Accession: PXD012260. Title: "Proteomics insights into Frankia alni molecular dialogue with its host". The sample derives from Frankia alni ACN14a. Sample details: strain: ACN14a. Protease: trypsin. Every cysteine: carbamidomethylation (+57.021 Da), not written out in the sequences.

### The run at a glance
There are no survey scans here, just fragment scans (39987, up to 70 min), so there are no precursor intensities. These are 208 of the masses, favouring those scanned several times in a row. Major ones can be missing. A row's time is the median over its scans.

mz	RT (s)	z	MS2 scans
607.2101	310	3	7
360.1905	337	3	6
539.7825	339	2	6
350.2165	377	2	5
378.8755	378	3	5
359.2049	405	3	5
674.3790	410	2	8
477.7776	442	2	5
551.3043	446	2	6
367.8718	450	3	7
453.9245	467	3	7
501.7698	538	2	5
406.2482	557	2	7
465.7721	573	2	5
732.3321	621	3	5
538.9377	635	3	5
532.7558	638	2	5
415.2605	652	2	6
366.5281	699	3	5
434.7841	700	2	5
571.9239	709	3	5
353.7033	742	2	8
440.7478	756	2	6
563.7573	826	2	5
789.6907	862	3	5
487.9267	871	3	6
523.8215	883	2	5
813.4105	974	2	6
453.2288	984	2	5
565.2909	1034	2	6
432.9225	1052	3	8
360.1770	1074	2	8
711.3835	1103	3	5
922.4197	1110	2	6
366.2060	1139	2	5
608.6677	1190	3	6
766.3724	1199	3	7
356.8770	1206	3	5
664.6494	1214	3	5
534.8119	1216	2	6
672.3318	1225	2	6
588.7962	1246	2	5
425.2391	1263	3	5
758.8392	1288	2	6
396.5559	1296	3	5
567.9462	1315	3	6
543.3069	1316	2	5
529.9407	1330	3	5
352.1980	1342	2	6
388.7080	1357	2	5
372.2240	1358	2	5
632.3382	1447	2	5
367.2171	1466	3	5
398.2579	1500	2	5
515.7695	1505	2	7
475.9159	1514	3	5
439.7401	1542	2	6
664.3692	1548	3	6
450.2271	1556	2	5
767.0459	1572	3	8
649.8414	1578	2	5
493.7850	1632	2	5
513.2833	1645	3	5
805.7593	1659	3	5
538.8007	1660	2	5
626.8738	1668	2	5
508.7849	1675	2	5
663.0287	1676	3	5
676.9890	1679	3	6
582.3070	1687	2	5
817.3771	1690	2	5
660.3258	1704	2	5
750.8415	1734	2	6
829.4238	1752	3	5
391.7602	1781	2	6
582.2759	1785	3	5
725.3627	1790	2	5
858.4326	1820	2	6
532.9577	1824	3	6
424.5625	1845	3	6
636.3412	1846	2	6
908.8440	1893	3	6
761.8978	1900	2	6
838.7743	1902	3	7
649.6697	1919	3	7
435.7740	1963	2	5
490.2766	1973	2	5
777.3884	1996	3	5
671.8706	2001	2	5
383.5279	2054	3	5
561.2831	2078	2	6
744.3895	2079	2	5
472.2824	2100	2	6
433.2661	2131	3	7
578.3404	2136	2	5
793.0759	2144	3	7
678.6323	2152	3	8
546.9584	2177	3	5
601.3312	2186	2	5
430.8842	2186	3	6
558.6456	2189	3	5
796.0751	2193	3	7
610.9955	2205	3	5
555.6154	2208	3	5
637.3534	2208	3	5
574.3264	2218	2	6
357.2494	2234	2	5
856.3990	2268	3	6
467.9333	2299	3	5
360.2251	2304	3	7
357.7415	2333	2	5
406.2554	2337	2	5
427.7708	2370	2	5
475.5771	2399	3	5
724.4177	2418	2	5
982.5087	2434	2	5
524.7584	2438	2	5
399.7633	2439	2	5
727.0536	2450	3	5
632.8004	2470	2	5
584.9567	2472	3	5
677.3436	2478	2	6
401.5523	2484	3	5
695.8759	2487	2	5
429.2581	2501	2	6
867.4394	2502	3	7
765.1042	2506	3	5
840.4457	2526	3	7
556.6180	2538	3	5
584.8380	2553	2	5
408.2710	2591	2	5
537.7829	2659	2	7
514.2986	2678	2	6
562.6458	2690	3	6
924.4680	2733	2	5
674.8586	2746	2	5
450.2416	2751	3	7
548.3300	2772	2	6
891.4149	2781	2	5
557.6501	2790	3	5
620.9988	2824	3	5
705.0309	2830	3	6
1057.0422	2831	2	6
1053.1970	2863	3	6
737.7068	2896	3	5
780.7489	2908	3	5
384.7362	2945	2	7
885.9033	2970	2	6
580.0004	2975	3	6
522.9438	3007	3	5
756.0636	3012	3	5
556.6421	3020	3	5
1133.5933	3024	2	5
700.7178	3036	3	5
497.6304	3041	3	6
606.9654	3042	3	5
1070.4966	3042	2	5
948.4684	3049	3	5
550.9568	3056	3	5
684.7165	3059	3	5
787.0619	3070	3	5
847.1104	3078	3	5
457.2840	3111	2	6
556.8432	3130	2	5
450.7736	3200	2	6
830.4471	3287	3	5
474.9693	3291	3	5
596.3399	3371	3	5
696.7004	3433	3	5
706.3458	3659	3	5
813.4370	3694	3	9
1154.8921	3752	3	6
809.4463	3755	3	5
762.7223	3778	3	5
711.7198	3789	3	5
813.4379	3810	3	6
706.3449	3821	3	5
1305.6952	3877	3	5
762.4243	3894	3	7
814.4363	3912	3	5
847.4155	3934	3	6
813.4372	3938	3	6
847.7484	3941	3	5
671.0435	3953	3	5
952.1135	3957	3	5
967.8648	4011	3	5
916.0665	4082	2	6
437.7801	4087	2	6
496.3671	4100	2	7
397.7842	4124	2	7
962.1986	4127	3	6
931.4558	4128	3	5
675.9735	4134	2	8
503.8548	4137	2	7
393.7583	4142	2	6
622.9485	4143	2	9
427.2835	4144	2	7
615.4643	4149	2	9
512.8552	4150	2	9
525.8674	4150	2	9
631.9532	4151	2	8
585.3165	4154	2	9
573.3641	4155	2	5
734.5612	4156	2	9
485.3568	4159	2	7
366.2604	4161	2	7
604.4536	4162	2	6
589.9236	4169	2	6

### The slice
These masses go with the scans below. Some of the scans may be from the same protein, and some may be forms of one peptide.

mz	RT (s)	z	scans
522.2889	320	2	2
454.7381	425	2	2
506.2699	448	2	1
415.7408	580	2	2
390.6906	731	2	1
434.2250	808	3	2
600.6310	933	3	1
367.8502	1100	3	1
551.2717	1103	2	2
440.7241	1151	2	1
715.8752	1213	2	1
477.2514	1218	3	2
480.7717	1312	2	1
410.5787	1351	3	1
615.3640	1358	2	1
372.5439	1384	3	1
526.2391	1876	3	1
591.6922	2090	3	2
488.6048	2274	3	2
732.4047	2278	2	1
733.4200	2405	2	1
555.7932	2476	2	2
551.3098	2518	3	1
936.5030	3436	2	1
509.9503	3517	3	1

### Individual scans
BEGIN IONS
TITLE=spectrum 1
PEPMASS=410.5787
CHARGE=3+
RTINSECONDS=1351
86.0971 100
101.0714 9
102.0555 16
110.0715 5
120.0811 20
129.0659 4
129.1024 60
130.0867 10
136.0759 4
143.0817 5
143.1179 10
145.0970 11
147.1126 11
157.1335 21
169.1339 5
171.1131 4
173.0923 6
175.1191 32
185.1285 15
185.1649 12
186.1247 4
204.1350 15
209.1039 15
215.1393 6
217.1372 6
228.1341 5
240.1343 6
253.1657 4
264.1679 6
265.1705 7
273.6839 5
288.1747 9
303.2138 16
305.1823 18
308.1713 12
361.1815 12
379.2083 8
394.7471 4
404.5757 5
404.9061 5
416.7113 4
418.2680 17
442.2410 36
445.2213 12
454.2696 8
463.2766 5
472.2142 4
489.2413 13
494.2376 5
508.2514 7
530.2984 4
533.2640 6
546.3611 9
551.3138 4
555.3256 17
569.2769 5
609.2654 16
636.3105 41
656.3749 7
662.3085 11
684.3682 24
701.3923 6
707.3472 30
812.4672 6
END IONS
Top hit: IRGDLEKLTGK
Est. probability: 99%
Other candidates: none in contention
From: Small ribosomal subunit protein uS3 (rpsC, Q0RRR5)
Fragment matches:
86.0971	imm(L/I)
102.0555	imm(E)
129.1024	y1-H2O
130.0867	y1-NH3
147.1126	y1
186.1247	y2-H2O
204.1350	y2
253.1657	b2-NH3
265.1705	y5-NH3++
273.6839	y5++
305.1823	y3
394.7471	y7++
404.5757	prec-H2O+++
404.9061	prec-NH3+++
418.2680	y4
442.2410	b4
454.2696	b8-H2O++
463.2766	b8++
546.3611	y5
555.3256	b5
656.3749	a6
684.3682	b6
812.4672	b7

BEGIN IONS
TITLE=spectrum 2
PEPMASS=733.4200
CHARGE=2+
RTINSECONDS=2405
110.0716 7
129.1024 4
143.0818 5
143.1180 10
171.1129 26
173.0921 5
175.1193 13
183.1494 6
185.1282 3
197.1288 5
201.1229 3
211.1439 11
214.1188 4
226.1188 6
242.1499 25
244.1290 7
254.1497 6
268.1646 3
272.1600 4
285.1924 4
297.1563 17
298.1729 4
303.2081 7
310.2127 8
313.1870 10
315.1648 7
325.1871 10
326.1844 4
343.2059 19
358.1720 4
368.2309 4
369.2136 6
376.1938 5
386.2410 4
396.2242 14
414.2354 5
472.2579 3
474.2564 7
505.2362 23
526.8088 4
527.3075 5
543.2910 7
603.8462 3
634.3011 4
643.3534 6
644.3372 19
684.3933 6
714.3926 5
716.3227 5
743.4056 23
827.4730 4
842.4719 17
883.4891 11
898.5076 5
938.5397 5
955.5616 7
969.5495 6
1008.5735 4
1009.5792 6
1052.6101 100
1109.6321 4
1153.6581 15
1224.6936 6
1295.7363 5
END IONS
Top hit: VAAATPLVVTAEPAR
Est. probability: 99%
Other candidates: none in contention
From: Glutamine-dependent NAD(+) synthetase (nadE, Q0RKR0)
Fragment matches:
143.0818	internal AA
143.1180	a2
171.1129	b2
173.0921	internal AT
175.1193	y1
183.1494	internal PL-CO
201.1229	internal VT
211.1439	internal PL
214.1188	internal AAA
226.1188	internal AAT-H2O
242.1499	b3
244.1290	internal AAT
254.1497	internal VTA-H2O
272.1600	internal VTA
285.1924	a4
310.2127	internal PLV
313.1870	b4
315.1648	internal AAAT
326.1844	y3-NH3
343.2059	y3
386.2410	a5
396.2242	b5-H2O
414.2354	b5
526.8088	y10++
527.3075	y10++ isotope
543.2910	y5
603.8462	y12-H2O++
644.3372	y6
743.4056	y7
842.4719	y8
938.5397	y9-NH3
955.5616	y9
1052.6101	y10
1153.6581	y11
1224.6936	y12
1295.7363	y13

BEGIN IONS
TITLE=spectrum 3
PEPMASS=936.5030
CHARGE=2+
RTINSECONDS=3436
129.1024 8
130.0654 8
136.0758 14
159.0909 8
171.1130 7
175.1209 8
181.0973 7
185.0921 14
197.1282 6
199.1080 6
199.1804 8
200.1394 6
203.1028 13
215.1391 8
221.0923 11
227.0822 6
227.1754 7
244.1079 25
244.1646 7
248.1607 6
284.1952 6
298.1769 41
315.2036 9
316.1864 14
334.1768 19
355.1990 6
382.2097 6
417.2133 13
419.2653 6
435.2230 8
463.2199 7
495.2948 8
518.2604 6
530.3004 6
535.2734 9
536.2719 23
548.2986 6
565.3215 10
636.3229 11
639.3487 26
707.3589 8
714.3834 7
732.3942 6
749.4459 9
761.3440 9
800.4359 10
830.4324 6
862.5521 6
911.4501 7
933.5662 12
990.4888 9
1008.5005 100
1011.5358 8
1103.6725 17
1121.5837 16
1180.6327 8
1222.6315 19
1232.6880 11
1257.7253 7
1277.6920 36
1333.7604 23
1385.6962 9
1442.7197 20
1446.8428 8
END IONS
Top hit: TTILGYTLPGFATSAETK selected as M+1
Est. probability: 90%
Other candidates: none in contention
From: Glutamine-dependent NAD(+) synthetase (nadE, Q0RKR0)
Fragment matches:
129.1024	y1-H2O
136.0758	imm(Y)
185.0921	b2-H2O
203.1028	b2
248.1607	y2
284.1952	internal ILG
298.1769	b3-H2O
316.1864	b3
334.1768	internal LGY
435.2230	internal LGYT
535.2734	y5
536.2719	y5 isotope
636.3229	y6
707.3589	y7
732.3942	b7-H2O
911.4501	y9
990.4888	y10-H2O
1008.5005	y10
1121.5837	y11
1222.6315	y12
1385.6962	y13
1442.7197	y14

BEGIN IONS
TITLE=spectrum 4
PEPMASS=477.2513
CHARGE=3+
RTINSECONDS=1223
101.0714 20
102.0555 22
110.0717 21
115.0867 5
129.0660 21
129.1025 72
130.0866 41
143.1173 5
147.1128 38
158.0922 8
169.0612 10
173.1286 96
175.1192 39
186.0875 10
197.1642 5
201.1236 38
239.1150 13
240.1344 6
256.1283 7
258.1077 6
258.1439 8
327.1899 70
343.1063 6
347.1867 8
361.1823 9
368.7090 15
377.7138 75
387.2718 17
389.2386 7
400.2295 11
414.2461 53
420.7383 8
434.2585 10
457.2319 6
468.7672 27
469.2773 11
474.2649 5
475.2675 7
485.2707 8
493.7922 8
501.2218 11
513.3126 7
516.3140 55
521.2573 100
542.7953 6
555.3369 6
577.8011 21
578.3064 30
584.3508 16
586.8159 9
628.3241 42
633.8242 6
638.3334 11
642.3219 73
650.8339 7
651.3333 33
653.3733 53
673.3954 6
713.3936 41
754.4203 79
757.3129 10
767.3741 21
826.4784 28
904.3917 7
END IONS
Top hit: GAEADRIRGDLEK
Est. probability: 99%
Other candidates: none in contention
From: Small ribosomal subunit protein uS3 (rpsC, Q0RRR5)
Fragment matches:
101.0714	a2
102.0555	imm(E)
129.0660	b2
129.1025	y1-H2O
130.0866	y1-NH3
147.1128	y1
258.1077	b3
258.1439	y2-H2O
389.2386	y3
485.2707	y8-NH3++
493.7922	y8++
521.2573	b10++
542.7953	y9-NH3++
577.8011	b11++
578.3064	y10-NH3++
586.8159	y10++
642.3219	b12++
651.3333	y11++
Further peaks fit a co-eluting peptide: SLTHELVR, charge 2, m/z 477.77; its peaks: y1 175.1192, b2 201.1236, y3 387.2718, y4 516.3140, y5 653.3733, y6 754.4203

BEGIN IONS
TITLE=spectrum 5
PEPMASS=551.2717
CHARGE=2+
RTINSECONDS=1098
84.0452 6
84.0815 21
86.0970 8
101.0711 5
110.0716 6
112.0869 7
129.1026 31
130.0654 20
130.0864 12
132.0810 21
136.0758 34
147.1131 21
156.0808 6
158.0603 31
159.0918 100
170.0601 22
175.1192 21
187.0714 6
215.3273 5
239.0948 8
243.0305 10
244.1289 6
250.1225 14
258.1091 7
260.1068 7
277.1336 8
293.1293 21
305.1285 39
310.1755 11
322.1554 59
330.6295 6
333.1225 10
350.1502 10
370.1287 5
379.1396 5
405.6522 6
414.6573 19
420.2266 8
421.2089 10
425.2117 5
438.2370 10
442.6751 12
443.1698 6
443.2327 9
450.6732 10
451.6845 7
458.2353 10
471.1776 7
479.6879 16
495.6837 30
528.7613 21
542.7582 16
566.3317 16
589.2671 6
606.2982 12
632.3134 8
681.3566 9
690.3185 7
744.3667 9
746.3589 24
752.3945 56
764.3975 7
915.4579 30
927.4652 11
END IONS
Top hit: WYADKQYK
Est. probability: 99%
Other candidates: none in contention
From: Small ribosomal subunit protein uS3 (rpsC, Q0RRR5)
Fragment matches:
84.0452	imm(Q-NH3)
84.0815	imm(K-NH3)
101.0711	imm(Q)
129.1026	y1-H2O
130.0864	y1-NH3
136.0758	imm(Y)
147.1131	y1
159.0918	imm(W)
187.0714	internal AD
244.1289	internal DK
310.1755	y2
322.1554	a2
350.1502	b2
420.2266	y3-H2O
421.2089	y3-NH3
438.2370	y3
458.2353	y7++
542.7582	prec-NH3++
566.3317	y4
681.3566	y5
752.3945	y6
915.4579	y7

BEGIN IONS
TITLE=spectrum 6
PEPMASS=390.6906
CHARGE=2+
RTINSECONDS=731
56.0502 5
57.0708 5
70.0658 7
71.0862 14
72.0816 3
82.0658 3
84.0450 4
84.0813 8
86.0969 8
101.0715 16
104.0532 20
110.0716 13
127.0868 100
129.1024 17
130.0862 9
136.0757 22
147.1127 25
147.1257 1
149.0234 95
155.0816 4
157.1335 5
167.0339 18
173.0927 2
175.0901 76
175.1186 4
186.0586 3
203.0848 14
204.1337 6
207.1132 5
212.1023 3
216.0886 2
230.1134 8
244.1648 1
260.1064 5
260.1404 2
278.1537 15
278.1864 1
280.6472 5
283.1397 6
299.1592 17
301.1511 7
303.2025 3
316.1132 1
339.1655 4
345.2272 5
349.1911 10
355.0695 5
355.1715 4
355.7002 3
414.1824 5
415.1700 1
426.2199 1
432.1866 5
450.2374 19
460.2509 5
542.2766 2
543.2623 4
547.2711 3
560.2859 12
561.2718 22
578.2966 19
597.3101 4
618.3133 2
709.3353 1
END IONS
Top hit: AMQTAMK
Est. probability: 99%
Other candidates: none in contention
From: Small ribosomal subunit protein uS3 (rpsC, Q0RRR5)
Fragment matches:
84.0450	imm(Q-NH3)
84.0813	imm(K-NH3)
101.0715	imm(Q)
104.0532	imm(M)
129.1024	y1-H2O
130.0862	y1-NH3
147.1127	y1
175.0901	a2
203.0848	b2
260.1404	y2-H2O
278.1537	y2
280.6472	y5-H2O++
283.1397	internal QTA-H2O
301.1511	internal QTA
349.1911	y3
355.1715	y6++
414.1824	b4-H2O
432.1866	b4
450.2374	y4
560.2859	y5-H2O
561.2718	y5-NH3
578.2966	y5
709.3353	y6

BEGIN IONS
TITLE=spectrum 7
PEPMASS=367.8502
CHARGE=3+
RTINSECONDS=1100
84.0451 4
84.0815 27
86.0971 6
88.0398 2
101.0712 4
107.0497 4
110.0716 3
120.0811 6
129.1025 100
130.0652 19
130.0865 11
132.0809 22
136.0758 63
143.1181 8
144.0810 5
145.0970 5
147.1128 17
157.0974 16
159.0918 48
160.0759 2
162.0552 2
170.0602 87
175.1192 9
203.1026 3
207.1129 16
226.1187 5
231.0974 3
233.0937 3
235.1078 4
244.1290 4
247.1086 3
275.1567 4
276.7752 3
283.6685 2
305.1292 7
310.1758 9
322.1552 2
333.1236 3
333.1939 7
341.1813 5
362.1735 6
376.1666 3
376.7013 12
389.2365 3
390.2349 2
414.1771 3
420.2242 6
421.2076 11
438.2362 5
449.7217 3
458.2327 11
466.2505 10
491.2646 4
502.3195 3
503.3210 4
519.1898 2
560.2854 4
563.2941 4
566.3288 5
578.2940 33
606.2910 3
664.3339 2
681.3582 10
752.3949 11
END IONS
The same neutral mass as scan 5, at another charge and at about the same time. Recurring here: scan 5's y1, y2, y3, y4, y5, y6 and y7++.
Top hit: WYADKQYK
Est. probability: 99%
Other candidates: none in contention
From: Small ribosomal subunit protein uS3 (rpsC, Q0RRR5)
Fragment matches:
84.0451	imm(Q-NH3)
84.0815	imm(K-NH3)
88.0398	imm(D)
101.0712	imm(Q)
129.1025	y1-H2O
130.0865	y1-NH3
136.0758	imm(Y)
147.1128	y1
159.0918	imm(W)
275.1567	y4-NH3++
283.6685	y4++
310.1758	y2
322.1552	a2
341.1813	y5++
362.1735	prec-NH3+++
376.7013	y6++
420.2242	y3-H2O
421.2076	y3-NH3
438.2362	y3
449.7217	y7-NH3++
458.2327	y7++
566.3288	y4
664.3339	y5-NH3
681.3582	y5
752.3949	y6

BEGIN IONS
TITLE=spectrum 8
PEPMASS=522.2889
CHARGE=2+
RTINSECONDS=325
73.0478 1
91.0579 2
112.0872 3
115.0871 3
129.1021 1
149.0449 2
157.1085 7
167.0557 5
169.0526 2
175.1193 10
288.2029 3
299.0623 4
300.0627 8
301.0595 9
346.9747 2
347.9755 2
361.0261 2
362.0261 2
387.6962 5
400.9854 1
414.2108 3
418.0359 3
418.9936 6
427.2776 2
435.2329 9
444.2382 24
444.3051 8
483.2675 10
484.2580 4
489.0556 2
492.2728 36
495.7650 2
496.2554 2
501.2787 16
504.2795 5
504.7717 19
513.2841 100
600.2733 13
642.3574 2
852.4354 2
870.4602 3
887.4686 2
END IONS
Top hit: RGAEADRIR
Est. probability: 99%
Other candidates: none in contention
From: Small ribosomal subunit protein uS3 (rpsC, Q0RRR5)
Fragment matches:
112.0872	imm(R-NH3)
157.1085	y1-H2O
175.1193	y1
288.2029	y2
414.2108	b4
427.2776	y3-NH3
435.2329	b8++
444.2382	y8++
444.3051	y3
513.2841	prec-H2O++
600.2733	b6
852.4354	b8-NH3
887.4686	y8

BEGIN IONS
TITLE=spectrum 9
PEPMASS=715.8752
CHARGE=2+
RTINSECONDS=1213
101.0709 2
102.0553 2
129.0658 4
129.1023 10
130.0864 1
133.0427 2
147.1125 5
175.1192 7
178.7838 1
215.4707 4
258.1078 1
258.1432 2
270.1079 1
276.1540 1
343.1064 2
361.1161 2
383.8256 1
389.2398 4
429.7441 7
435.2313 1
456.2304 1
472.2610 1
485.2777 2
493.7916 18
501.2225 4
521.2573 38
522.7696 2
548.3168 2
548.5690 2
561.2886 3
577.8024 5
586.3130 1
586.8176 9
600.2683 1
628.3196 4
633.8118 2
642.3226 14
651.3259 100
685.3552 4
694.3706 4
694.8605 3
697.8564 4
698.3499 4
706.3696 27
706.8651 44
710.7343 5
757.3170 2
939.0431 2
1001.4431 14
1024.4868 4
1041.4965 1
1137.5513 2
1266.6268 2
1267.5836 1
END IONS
Top hit: GAEADRIRGDLEK selected as M+1
Est. probability: 99%
Other candidates: none in contention
From: Small ribosomal subunit protein uS3 (rpsC, Q0RRR5)
Fragment matches:
101.0709	a2
102.0553	imm(E)
129.0658	b2
129.1023	y1-H2O
130.0864	y1-NH3
147.1125	y1
258.1078	b3
258.1432	y2-H2O
276.1540	y2
389.2398	y3
435.2313	b8++
485.2777	y8-NH3++
493.7916	y8++
521.2573	b10++
561.2886	y5
577.8024	b11++
586.8176	y10++
600.2683	b6
633.8118	b12-NH3++
642.3226	b12++
706.3696	prec-H2O++
706.8651	prec-NH3++
1024.4868	b10-NH3
1041.4965	b10
1137.5513	b11-NH3
1266.6268	b12-NH3

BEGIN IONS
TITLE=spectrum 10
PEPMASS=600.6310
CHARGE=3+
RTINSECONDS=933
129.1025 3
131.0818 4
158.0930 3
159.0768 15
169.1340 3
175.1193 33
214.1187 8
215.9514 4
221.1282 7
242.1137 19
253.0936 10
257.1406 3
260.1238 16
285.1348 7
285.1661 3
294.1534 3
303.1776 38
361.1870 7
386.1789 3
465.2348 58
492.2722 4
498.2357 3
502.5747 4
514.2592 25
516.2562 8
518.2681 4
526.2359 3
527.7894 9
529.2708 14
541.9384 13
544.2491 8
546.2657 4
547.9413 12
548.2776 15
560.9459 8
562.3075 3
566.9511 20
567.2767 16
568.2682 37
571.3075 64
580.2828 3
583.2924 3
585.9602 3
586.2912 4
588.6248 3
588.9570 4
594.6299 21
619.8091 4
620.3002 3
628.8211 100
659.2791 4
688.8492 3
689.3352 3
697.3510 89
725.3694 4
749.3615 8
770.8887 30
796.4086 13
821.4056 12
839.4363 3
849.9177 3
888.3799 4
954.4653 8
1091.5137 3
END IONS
Top hit: TGTFHDSAAVAGRPEQR
Est. probability: 99%
Other candidates: none in contention
From: Glutamine-dependent NAD(+) synthetase (nadE, Q0RKR0)
Fragment matches:
131.0818	a2
158.0930	y1-NH3
159.0768	b2
175.1193	y1
242.1137	b3-H2O
253.0936	internal HD
257.1406	internal FH-CO
260.1238	b3
285.1348	internal FH
285.1661	y2-H2O
303.1776	y2
492.2722	y9++
514.2592	y14+++
516.2562	a5
526.2359	b5-H2O
527.7894	y10++
529.2708	y4
544.2491	b5
547.9413	y15+++
548.2776	y15+++ isotope
562.3075	y11-H2O++
566.9511	y16+++
571.3075	y11++
594.6299	prec-H2O+++
619.8091	y12-H2O++
620.3002	y12-NH3++
628.8211	y12++
659.2791	b6
697.3510	y13++
725.3694	y6-NH3
749.3615	b15++
770.8887	y14++
796.4086	y7-NH3
821.4056	y15++
849.9177	y16++
888.3799	b9

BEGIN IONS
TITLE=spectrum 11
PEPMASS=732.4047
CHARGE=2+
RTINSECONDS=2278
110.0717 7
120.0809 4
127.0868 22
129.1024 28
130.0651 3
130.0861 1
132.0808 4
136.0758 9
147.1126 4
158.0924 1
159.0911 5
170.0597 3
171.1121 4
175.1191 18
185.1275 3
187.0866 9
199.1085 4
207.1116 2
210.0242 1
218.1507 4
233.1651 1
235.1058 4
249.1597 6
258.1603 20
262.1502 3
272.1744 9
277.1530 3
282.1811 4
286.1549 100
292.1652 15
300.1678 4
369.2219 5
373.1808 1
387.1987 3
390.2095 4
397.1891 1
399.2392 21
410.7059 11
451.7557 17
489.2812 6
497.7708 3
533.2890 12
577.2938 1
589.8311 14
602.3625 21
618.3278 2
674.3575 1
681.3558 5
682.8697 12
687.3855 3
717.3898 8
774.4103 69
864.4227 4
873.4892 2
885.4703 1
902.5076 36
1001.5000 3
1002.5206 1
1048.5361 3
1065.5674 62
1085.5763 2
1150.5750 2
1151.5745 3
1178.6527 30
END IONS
Top hit: VWIYKGDIVQSR
Est. probability: 99%
Other candidates: none in contention
From: Small ribosomal subunit protein uS3 (rpsC, Q0RRR5)
Fragment matches:
136.0758	imm(Y)
158.0924	y1-NH3
159.0911	imm(W)
175.1191	y1
249.1597	internal IY-CO
258.1603	a2
262.1502	y2
277.1530	internal IY
286.1549	b2
292.1652	internal YK
373.1808	y3-NH3
390.2095	y3
399.2392	b3
451.7557	y8++
489.2812	y4
533.2890	y9++
589.8311	y10++
602.3625	y5
674.3575	y11-NH3++
682.8697	y11++
717.3898	y6
774.4103	y7
902.5076	y8
1048.5361	y9-NH3
1065.5674	y9
1178.6527	y10

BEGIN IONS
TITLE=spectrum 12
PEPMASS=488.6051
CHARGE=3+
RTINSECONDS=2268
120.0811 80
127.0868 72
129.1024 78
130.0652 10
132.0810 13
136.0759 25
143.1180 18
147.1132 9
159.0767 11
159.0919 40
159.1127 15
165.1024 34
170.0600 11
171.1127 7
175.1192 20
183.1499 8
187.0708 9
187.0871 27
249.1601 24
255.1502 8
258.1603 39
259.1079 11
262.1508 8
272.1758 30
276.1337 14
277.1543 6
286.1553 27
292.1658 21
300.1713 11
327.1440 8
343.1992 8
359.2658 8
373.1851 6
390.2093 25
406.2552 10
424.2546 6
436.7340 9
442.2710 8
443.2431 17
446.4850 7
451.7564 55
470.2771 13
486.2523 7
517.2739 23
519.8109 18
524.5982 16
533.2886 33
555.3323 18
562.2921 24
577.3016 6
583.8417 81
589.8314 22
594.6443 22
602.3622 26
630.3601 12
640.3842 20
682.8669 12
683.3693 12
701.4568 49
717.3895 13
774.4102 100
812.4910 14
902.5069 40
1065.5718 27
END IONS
The same neutral mass as scan 11, at another charge and at about the same time. Shared peaks include that scan's y6, y7, y8, y8++, y9, y9++, y10++ and y11++.
Top hit: VWIYKGDIVQSR
Est. probability: 99%
Other candidates: none in contention
From: Small ribosomal subunit protein uS3 (rpsC, Q0RRR5)
Fragment matches:
136.0759	imm(Y)
159.0919	imm(W)
175.1192	y1
258.1603	a2
262.1508	y2
286.1553	b2
373.1851	y3-NH3
390.2093	y3
443.2431	y8-NH3++
451.7564	y8++
533.2886	y9++
589.8314	y10++
602.3622	y5
682.8669	y11++
683.3693	y11++ isotope
717.3895	y6
774.4102	y7
902.5069	y8
1065.5718	y9

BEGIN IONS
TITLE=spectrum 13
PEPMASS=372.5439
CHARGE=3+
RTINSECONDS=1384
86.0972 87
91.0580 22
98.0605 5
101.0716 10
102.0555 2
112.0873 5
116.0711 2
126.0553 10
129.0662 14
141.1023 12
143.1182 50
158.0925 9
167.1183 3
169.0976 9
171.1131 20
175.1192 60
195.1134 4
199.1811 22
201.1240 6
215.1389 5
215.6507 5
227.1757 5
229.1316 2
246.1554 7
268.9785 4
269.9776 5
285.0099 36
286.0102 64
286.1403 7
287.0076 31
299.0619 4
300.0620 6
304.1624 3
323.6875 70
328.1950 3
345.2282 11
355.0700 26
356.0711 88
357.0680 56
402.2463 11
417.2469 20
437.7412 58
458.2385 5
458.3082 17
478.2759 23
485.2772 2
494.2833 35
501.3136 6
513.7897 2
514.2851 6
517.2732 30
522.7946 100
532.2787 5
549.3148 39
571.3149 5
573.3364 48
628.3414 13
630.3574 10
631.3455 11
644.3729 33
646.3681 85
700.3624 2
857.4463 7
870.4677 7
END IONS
Top hit: AGISRVDIER
Est. probability: 99%
Other candidates: none in contention
From: Small ribosomal subunit protein uS3 (rpsC, Q0RRR5)
Fragment matches:
86.0972	imm(L/I)
101.0716	a2
102.0555	imm(E)
112.0873	imm(R-NH3)
129.0662	b2
158.0925	y1-NH3
175.1192	y1
304.1624	y2
417.2469	y3
437.7412	y7++
458.2385	internal SRVD
494.2833	y8++
513.7897	y9-H2O++
514.2851	y9-NH3++
522.7946	y9++
532.2787	y4
631.3455	y5
857.4463	y7-NH3
Further peaks fit a co-eluting peptide: LIDGAVR, charge 2, m/z 372.22; its peaks: b2 227.1757, y3 345.2282, y4 402.2463, y5 517.2732, y6 630.3574

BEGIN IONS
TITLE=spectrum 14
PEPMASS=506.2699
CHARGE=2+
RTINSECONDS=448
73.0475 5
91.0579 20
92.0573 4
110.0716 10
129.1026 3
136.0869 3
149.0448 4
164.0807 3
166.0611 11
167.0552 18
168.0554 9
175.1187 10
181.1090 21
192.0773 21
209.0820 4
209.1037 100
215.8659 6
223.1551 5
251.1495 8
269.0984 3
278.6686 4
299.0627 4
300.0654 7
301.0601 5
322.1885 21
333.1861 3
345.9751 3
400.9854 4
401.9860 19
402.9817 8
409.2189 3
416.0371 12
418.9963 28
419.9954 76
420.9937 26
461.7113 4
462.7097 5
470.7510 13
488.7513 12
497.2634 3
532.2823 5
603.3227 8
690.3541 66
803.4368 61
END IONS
Top hit: AHLSAAQSAR
Est. probability: 99%
Other candidates: none in contention
From: Glutamine-dependent NAD(+) synthetase (nadE, Q0RKR0)
Fragment matches:
110.0716	imm(H)
175.1187	y1
181.1090	a2
209.1037	b2
223.1551	internal HL-CO
251.1495	internal HL
322.1885	b3
333.1861	y3
409.2189	b4
470.7510	y9++
497.2634	prec-H2O++
532.2823	y5
603.3227	y6
690.3541	y7
803.4368	y8

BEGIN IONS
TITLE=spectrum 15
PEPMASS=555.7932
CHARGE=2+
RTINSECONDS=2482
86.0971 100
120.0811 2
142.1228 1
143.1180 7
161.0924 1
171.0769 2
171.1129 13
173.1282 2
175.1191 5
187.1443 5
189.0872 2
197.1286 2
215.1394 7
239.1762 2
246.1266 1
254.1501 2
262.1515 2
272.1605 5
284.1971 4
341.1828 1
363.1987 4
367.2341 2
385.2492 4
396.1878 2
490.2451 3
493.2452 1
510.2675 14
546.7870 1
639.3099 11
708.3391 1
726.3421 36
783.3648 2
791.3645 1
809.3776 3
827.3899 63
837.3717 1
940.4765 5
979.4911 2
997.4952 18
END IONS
Top hit: LGITSEFTSR
Est. probability: 99%
Other candidates: none in contention
From: Small ribosomal subunit protein uS3 (rpsC, Q0RRR5)
Fragment matches:
86.0971	imm(L/I)
120.0811	imm(F)
143.1180	a2
161.0924	internal TS-CO
171.0769	internal TS-H2O
171.1129	b2
175.1191	y1
187.1443	internal IT-CO
189.0872	internal TS
197.1286	internal IT-H2O
215.1394	internal IT
254.1501	internal GIT-H2O
262.1515	y2
272.1605	internal GIT
284.1971	b3
363.1987	y3
367.2341	b4-H2O
385.2492	b4
490.2451	y9-H2O++
493.2452	y4-NH3
510.2675	y4
546.7870	prec-H2O++
639.3099	y5
726.3421	y6
809.3776	y7-H2O
827.3899	y7
940.4765	y8
979.4911	y9-H2O
997.4952	y9

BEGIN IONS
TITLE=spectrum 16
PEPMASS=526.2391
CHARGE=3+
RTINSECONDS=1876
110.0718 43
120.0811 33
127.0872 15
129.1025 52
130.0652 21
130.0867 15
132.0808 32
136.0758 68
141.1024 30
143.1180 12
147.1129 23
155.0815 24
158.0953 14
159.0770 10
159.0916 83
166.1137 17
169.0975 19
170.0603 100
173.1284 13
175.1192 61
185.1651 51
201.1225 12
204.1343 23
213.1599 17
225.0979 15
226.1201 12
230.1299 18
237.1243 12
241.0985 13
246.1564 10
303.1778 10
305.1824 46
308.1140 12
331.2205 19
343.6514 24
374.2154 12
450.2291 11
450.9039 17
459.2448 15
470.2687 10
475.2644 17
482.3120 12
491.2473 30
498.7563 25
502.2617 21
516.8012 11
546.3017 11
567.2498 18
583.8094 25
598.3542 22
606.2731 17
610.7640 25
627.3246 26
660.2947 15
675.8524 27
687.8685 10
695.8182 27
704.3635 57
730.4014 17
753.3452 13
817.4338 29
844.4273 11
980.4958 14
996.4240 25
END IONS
Top hit: WAVSHDQFDADTGK
Est. probability: 99%
Other candidates: none in contention
From: Glutamine-dependent NAD(+) synthetase (nadE, Q0RKR0)
Fragment matches:
110.0718	imm(H)
120.0811	imm(F)
129.1025	y1-H2O
130.0867	y1-NH3
147.1129	y1
159.0916	imm(W)
204.1343	y2
230.1299	a2
237.1243	y5-H2O++
305.1824	y3
491.2473	y5
567.2498	y10++
606.2731	y6
610.7640	y11++
660.2947	y12++
695.8182	y13++
753.3452	y7
996.4240	y9
Further peaks fit a co-eluting peptide: KTGTPLYSGTIFHR, charge 3, m/z 526.62; its peaks: y1 175.1192, y3 459.2448, b6 598.3542, y6 730.4014, y7 817.4338, y8 980.4958

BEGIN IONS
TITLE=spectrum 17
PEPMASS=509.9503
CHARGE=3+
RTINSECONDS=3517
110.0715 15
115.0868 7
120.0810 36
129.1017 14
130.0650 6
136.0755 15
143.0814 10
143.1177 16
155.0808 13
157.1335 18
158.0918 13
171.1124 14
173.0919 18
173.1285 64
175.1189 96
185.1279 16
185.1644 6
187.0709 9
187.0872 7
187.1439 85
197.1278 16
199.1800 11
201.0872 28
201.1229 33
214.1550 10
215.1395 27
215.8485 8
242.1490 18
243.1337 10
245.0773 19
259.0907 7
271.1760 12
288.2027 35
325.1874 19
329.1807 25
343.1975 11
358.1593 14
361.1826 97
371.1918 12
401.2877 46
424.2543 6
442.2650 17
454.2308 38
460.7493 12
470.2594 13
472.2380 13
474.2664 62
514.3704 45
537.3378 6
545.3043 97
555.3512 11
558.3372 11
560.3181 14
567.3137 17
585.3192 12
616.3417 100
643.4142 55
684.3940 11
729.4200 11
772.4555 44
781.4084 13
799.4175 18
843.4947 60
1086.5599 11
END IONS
Top hit: TVQLLDELAALGER
Est. probability: 99%
Other candidates: none in contention
From: Uncharacterized protein (FRAAL6223, Q0RCH8)
Fragment matches:
115.0868	internal AA-CO
143.0814	internal AA
143.1177	internal LG-CO
157.1335	internal LA-CO
158.0918	y1-NH3
171.1124	internal LG
173.1285	a2
175.1189	y1
185.1279	internal LA
187.0709	internal GE
201.1229	b2
214.1550	internal QL-CO
215.1395	internal EL-CO
242.1490	internal QL
243.1337	internal EL
245.0773	internal DE
329.1807	b3
358.1593	internal LDE
361.1826	y3
371.1918	internal ALGE
424.2543	b4-H2O
442.2650	b4
470.2594	internal QLLD
474.2664	y4
537.3378	b5-H2O
545.3043	y5
555.3512	b5
616.3417	y6
729.4200	y7
781.4084	b7-H2O
799.4175	b7

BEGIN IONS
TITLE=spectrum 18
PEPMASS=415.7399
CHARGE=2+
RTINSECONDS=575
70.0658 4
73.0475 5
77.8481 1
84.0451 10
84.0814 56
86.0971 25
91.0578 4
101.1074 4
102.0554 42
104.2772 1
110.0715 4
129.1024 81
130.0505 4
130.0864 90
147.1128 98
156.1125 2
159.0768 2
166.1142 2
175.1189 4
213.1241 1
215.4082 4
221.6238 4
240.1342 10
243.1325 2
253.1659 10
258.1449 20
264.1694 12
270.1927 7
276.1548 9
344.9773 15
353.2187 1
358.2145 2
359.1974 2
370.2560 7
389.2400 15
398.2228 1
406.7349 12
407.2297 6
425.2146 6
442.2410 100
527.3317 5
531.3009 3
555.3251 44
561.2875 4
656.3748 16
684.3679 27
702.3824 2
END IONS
Against scan 1, the neutral mass is about 399.25 Da lighter. Shared peaks include scan 1's b4, b5, b6 and y1.
Top hit: IRGDLEK
Est. probability: 98%
Other candidates: none in contention
From: Small ribosomal subunit protein uS3 (rpsC, Q0RRR5) (or a close relative)
Fragment matches:
84.0451	imm(E-H2O)
84.0814	imm(K-NH3)
86.0971	imm(L/I)
101.1074	imm(K)
102.0554	imm(E)
129.1024	y1-H2O
130.0864	y1-NH3
147.1128	y1
221.6238	b4++
243.1325	internal LE
253.1659	b2-NH3
258.1449	y2-H2O
270.1927	b2
276.1548	y2
359.1974	y6++
389.2400	y3
406.7349	prec-H2O++
407.2297	prec-NH3++
425.2146	b4-NH3
442.2410	b4
527.3317	a5
555.3251	b5
561.2875	y5
656.3748	a6
684.3679	b6

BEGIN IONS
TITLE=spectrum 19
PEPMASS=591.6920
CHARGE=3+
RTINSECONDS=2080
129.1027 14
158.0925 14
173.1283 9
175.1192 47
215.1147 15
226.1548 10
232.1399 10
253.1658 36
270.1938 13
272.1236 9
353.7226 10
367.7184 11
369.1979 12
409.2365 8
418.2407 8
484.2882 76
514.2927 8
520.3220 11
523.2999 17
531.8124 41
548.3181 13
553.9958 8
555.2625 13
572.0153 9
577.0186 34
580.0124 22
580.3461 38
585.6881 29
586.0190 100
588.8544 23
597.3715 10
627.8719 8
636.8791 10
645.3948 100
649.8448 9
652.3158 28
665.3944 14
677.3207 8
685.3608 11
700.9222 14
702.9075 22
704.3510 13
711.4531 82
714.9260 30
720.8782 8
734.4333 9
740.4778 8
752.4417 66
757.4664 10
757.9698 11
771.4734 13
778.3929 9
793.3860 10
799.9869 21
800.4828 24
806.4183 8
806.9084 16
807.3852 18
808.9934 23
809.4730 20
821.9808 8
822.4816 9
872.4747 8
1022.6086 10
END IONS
Top hit: LRVDIHTARPGIVIGR
Est. probability: 99%
Other candidates: none in contention
From: Small ribosomal subunit protein uS3 (rpsC, Q0RRR5)
Fragment matches:
158.0925	y1-NH3
175.1192	y1
215.1147	y2-NH3
232.1399	y2
253.1658	b2-NH3
270.1938	b2
367.7184	b6++
409.2365	b7-H2O++
418.2407	b7++
484.2882	b4
520.3220	y10++
523.2999	b9-NH3++
531.8124	b9++
553.9958	y15+++
580.3461	b10++
585.6881	prec-H2O+++
586.0190	prec-NH3+++
588.8544	y11++
597.3715	b5
636.8791	y12-NH3++
645.3948	y12++
665.3944	b12++
702.9075	y13++
711.4531	y7
714.9260	b13++
734.4333	b6
752.4417	y14++
771.4734	b14++
799.9869	b15++
800.4828	b15++ isotope
821.9808	y15-NH3++
822.4816	y15-NH3++ isotope
1022.6086	y10-NH3

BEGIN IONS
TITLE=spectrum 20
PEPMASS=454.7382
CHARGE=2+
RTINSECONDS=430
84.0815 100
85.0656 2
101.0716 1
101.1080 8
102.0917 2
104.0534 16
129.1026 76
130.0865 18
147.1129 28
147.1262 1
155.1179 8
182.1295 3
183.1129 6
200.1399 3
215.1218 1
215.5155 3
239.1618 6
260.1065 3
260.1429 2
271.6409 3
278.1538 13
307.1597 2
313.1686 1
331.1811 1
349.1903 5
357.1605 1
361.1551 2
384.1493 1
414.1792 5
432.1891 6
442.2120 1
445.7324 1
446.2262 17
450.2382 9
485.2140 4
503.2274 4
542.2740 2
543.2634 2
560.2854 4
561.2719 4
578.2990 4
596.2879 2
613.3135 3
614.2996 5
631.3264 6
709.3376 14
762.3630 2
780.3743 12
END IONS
Compared with scan 6, this peptide measures about 128.10 Da heavier. Recurring here: scan 6's y1, y2, y3, y4, y5 and y6. Moved by the same mass: that scan's b2 to 331.1811 (b3 here), b4 to 560.2854 (b5 here).
Top hit: KAMQTAMK
Est. probability: 99%
Other candidates: none in contention
From: Small ribosomal subunit protein uS3 (rpsC, Q0RRR5)
Fragment matches:
84.0815	imm(K-NH3)
101.0716	imm(Q)
101.1080	a1
104.0534	imm(M)
129.1026	y1-H2O
130.0865	y1-NH3
147.1129	y1
182.1295	b2-H2O
183.1129	b2-NH3
200.1399	b2
260.1065	internal MQ
260.1429	y2-H2O
271.6409	b5-H2O++
278.1538	y2
307.1597	b6-H2O++
313.1686	b3-H2O
331.1811	b3
349.1903	y3
361.1551	internal MQT
432.1891	internal AMQT
442.2120	b4-NH3
445.7324	prec-H2O++
446.2262	prec-NH3++
450.2382	y4
542.2740	b5-H2O
543.2634	b5-NH3
560.2854	b5
561.2719	y5-NH3
578.2990	y5
613.3135	b6-H2O
614.2996	b6-NH3
631.3264	b6
709.3376	y6
762.3630	b7
780.3743	y7

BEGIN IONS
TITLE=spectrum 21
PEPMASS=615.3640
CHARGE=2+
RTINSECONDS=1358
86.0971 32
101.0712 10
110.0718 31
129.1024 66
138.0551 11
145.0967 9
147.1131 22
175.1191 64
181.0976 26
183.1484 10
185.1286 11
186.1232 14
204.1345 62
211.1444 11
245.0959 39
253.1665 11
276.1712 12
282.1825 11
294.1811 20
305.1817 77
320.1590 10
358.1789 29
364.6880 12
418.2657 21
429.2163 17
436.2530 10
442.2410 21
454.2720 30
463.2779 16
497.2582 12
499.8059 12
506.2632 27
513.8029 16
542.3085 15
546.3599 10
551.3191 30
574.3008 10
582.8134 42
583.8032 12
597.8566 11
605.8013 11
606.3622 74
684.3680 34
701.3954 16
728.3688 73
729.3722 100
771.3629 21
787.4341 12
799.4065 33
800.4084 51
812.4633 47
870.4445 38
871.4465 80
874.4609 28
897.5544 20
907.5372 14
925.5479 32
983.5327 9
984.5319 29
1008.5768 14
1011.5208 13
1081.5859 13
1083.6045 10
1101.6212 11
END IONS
Same neutral mass as scan 1, in a different charge state and at about the same time. Shared peaks include scan 1's b6, b7, b8++, y1, y2, y3, y4 and y5.
Top hit: IRGDLEKLTGK
Est. probability: 99%
Other candidates: none in contention
From: Small ribosomal subunit protein uS3 (rpsC, Q0RRR5)
Fragment matches:
86.0971	imm(L/I)
129.1024	y1-H2O
147.1131	y1
186.1232	y2-H2O
204.1345	y2
253.1665	b2-NH3
305.1817	y3
418.2657	y4
442.2410	b4
454.2720	b8-H2O++
463.2779	b8++
513.8029	b9++
542.3085	b10++
546.3599	y5
606.3622	prec-H2O++
684.3680	b6
812.4633	b7
897.5544	a8
907.5372	b8-H2O
925.5479	b8
1008.5768	b9-H2O
Further peaks fit a co-eluting peptide: M[+15.9949]PLAAPAAQADR, charge 2, m/z 614.31; its peaks: y1 175.1191, b2 245.0959, b3 358.1789, b4 429.2163, y7 728.3688, y8 799.4065, y9 870.4445, y10 983.5327

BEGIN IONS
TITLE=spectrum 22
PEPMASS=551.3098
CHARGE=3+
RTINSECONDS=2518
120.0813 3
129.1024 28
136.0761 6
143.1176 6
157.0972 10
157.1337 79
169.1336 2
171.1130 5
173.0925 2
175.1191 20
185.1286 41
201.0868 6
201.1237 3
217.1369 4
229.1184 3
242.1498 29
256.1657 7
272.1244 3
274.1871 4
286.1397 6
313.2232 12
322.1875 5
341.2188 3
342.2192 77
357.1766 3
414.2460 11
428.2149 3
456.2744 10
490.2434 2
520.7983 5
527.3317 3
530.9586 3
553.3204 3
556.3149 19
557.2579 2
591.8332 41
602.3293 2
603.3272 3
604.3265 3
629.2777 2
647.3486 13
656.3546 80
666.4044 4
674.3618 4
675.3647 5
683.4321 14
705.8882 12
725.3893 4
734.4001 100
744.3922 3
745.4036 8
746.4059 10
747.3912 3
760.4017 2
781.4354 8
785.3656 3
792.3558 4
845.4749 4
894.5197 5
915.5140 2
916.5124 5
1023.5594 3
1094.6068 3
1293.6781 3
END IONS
Top hit: ALGVEAAEIDIRPAAR
Est. probability: 99%
Other candidates: none in contention
From: Glutamine-dependent NAD(+) synthetase (nadE, Q0RKR0)
Fragment matches:
129.1024	internal GV-CO
143.1176	internal LG-CO
157.0972	internal GV
157.1337	a2
171.1130	internal LG
173.0925	internal EA-CO
175.1191	y1
185.1286	b2
201.0868	internal EA
201.1237	internal VE-CO
229.1184	internal VE
242.1498	b3
272.1244	internal EAA
286.1397	internal GVE
313.2232	a4
341.2188	b4
342.2192	y6++
357.1766	internal GVEA
414.2460	y4
456.2744	y8++
520.7983	y9++
553.3204	y5-NH3
556.3149	y10++
591.8332	y11++
647.3486	y12-H2O++
656.3546	y12++
666.4044	y6-NH3
683.4321	y6
705.8882	y13++
725.3893	y14-H2O++
734.4001	y14++
781.4354	y7-NH3
894.5197	y8-NH3
1023.5594	y9-NH3

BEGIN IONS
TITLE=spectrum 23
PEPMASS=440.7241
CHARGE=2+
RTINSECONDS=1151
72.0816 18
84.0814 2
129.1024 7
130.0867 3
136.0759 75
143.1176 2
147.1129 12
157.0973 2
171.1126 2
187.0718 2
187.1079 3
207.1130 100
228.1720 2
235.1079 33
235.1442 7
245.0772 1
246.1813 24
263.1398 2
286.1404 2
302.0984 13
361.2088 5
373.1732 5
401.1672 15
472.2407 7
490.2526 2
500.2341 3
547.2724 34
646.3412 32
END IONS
Top hit: AYVGEDVK
Est. probability: 99%
Other candidates: none in contention
From: Small ribosomal subunit protein uS3 (rpsC, Q0RRR5)
Fragment matches:
72.0816	imm(V)
84.0814	imm(K-NH3)
129.1024	y1-H2O
130.0867	y1-NH3
136.0759	imm(Y)
147.1129	y1
157.0973	internal VG
187.0718	internal GE
207.1130	a2
228.1720	y2-H2O
235.1079	b2
235.1442	internal YV-CO
245.0772	internal ED
246.1813	y2
263.1398	internal YV
286.1404	internal VGE
302.0984	internal GED
361.2088	y3
401.1672	internal VGED
472.2407	y4-H2O
490.2526	y4
547.2724	y5
646.3412	y6

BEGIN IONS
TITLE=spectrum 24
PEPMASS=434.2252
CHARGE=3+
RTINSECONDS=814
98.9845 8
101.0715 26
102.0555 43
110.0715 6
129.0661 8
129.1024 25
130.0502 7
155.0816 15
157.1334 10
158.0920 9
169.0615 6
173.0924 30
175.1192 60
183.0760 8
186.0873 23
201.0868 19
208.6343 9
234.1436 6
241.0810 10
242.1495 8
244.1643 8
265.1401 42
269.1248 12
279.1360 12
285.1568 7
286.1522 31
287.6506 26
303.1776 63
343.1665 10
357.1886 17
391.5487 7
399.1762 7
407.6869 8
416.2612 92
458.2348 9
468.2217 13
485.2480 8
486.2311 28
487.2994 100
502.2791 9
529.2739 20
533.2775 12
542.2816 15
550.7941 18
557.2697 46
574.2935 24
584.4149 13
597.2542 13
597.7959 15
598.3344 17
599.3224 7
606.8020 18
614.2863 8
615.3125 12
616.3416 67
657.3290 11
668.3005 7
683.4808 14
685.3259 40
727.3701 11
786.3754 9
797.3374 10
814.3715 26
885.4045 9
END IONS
Top hit: AEREAQEALQR
Est. probability: 99%
Other candidates: none in contention
From: Small ribosomal subunit protein uS3 (rpsC, Q0RRR5)
Fragment matches:
101.0715	imm(Q)
102.0555	imm(E)
158.0920	y1-NH3
173.0924	a2
175.1192	y1
183.0760	b2-H2O
201.0868	b2
208.6343	y3++
242.1495	internal LQ
279.1360	b5++
286.1522	y2-NH3
303.1776	y2
343.1665	b6++
357.1886	b3
399.1762	b7-NH3++
407.6869	b7++
416.2612	y3
458.2348	a4
468.2217	b4-H2O
485.2480	internal REAQ
486.2311	b4
487.2994	y4
529.2739	a5
542.2816	y9-NH3++
550.7941	y9++
557.2697	b5
598.3344	y5-H2O
606.8020	y10-NH3++
615.3125	y10++
616.3416	y5
657.3290	a6
668.3005	b6-NH3
685.3259	b6
727.3701	y6-NH3
786.3754	a7
797.3374	b7-NH3
814.3715	b7
885.4045	b8

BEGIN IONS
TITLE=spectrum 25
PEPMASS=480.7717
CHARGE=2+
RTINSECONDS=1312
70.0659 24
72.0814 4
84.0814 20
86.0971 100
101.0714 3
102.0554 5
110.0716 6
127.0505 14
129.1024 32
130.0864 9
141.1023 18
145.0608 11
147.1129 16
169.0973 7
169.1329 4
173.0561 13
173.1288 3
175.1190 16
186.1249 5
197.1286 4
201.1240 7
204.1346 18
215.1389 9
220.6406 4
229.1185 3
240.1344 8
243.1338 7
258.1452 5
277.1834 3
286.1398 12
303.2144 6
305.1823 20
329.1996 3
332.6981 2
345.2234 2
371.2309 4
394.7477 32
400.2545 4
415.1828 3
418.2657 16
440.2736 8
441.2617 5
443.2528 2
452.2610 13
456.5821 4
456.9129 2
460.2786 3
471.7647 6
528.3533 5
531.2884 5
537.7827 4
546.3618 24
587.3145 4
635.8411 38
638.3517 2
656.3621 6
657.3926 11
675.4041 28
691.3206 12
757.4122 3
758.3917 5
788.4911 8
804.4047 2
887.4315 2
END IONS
Compared with scan 21, this peptide measures about 269.18 Da lighter. The peaks in common include scan 21's y1, y2, y3, y4 and y5. Moved by the same mass: scan 21's b4 to 173.0561 (b2 here), b6 to 415.1828 (b4 here), b8 to 656.3621 (b6 here).
Top hit: GDLEKLTGK
Est. probability: 99%
Other candidates: none in contention
From: Small ribosomal subunit protein uS3 (rpsC, Q0RRR5)
Fragment matches:
84.0814	imm(K-NH3)
86.0971	imm(L/I)
102.0554	imm(E)
129.1024	y1-H2O
130.0864	y1-NH3
145.0608	a2
147.1129	y1
173.0561	b2
186.1249	y2-H2O
197.1286	internal LT-H2O
201.1240	y4-NH3++
204.1346	y2
215.1389	internal LT
229.1185	internal DL
243.1338	internal LE
258.1452	a3
286.1398	b3
305.1823	y3
329.1996	y6-H2O++
371.2309	internal LEK
394.7477	y7++
400.2545	y4-H2O
415.1828	b4
418.2657	y4
443.2528	y8-H2O++
452.2610	y8++
471.7647	prec-H2O++
528.3533	y5-H2O
546.3618	y5
638.3517	b6-H2O
656.3621	b6
657.3926	y6-H2O
675.4041	y6
757.4122	b7
788.4911	y7
Further peaks fit a co-eluting peptide: ASICADAVR, charge 2, m/z 481.74; its peaks: y1 175.1190, y3 345.2234, y5 531.2884, y6 691.3206, y7 804.4047

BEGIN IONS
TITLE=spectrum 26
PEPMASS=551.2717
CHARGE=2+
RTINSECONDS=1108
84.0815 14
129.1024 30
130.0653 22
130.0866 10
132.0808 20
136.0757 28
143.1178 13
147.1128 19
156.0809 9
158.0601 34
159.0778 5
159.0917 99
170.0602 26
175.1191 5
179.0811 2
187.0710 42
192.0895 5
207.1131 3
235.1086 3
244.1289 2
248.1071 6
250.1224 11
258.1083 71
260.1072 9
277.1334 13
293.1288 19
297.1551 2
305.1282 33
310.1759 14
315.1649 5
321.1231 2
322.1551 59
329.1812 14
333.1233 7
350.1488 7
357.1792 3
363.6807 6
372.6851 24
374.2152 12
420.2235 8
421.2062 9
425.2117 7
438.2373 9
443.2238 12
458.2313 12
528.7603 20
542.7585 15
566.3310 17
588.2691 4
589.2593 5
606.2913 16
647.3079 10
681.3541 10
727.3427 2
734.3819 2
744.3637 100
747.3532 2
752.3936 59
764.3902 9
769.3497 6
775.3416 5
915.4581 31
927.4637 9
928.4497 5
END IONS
The same precursor as scan 5 and at about the same time. The peaks in common include that scan's y1, y2, y3, y4, y5, y6, y7 and y7++.
Top hit: WYADKQYK
Est. probability: 99%
Other candidates: none in contention
From: Small ribosomal subunit protein uS3 (rpsC, Q0RRR5)
Fragment matches:
84.0815	imm(K-NH3)
129.1024	y1-H2O
130.0866	y1-NH3
136.0757	imm(Y)
147.1128	y1
159.0917	imm(W)
310.1759	y2
315.1649	internal ADK
322.1551	a2
350.1488	b2
420.2235	y3-H2O
421.2062	y3-NH3
438.2373	y3
443.2238	internal ADKQ
458.2313	y7++
542.7585	prec-NH3++
566.3310	y4
681.3541	y5
734.3819	y6-H2O
752.3936	y6
775.3416	b6-NH3
915.4581	y7

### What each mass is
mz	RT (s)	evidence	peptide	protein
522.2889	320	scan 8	RGAEADRIR	rpsC
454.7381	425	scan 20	KAMQTAMK	rpsC
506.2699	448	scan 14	AHLSAAQSAR	nadE
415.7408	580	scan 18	IRGDLEK	rpsC (or a close relative)
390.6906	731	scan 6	AMQTAMK	rpsC
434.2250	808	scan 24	AEREAQEALQR	rpsC
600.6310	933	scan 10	TGTFHDSAAVAGRPEQR	nadE
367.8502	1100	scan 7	WYADKQYK	rpsC
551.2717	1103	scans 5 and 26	WYADKQYK	rpsC
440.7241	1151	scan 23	AYVGEDVK	rpsC
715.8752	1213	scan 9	GAEADRIRGDLEK selected as M+1	rpsC
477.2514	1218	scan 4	GAEADRIRGDLEK	rpsC
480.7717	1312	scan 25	GDLEKLTGK	rpsC
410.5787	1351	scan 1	IRGDLEKLTGK	rpsC
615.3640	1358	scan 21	IRGDLEKLTGK	rpsC
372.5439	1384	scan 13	AGISRVDIER	rpsC
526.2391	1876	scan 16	WAVSHDQFDADTGK	nadE
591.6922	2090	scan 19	LRVDIHTARPGIVIGR	rpsC
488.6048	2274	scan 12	VWIYKGDIVQSR	rpsC
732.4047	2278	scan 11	VWIYKGDIVQSR	rpsC
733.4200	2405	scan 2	VAAATPLVVTAEPAR	nadE
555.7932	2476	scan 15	LGITSEFTSR	rpsC
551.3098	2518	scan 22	ALGVEAAEIDIRPAAR	nadE
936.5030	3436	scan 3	TTILGYTLPGFATSAETK selected as M+1	nadE
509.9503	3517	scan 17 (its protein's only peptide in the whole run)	TVQLLDELAALGER	Uncharacterized protein (Q0RCH8) (rests on one peptide)

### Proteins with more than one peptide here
- Scans 1, 4, 5, 6, 7, 8, 9, 11, 12, 13, 15, 18, 19, 20, 21, 23, 24, 25 and 26: 14 peptides of Small ribosomal subunit protein uS3 (rpsC, Q0RRR5). These scans cover residues 12-37, 49-58, 63-96, 135-142 and 199-221 of its 350 residues. 1 of the peptides could also come from a close relative.
- Scans 2, 3, 10, 14, 16 and 22: 6 peptides of Glutamine-dependent NAD(+) synthetase (nadE, Q0RKR0). These scans cover residues 46-60, 247-256, 319-335, 425-442, 451-466 and 552-565 of its 713 residues.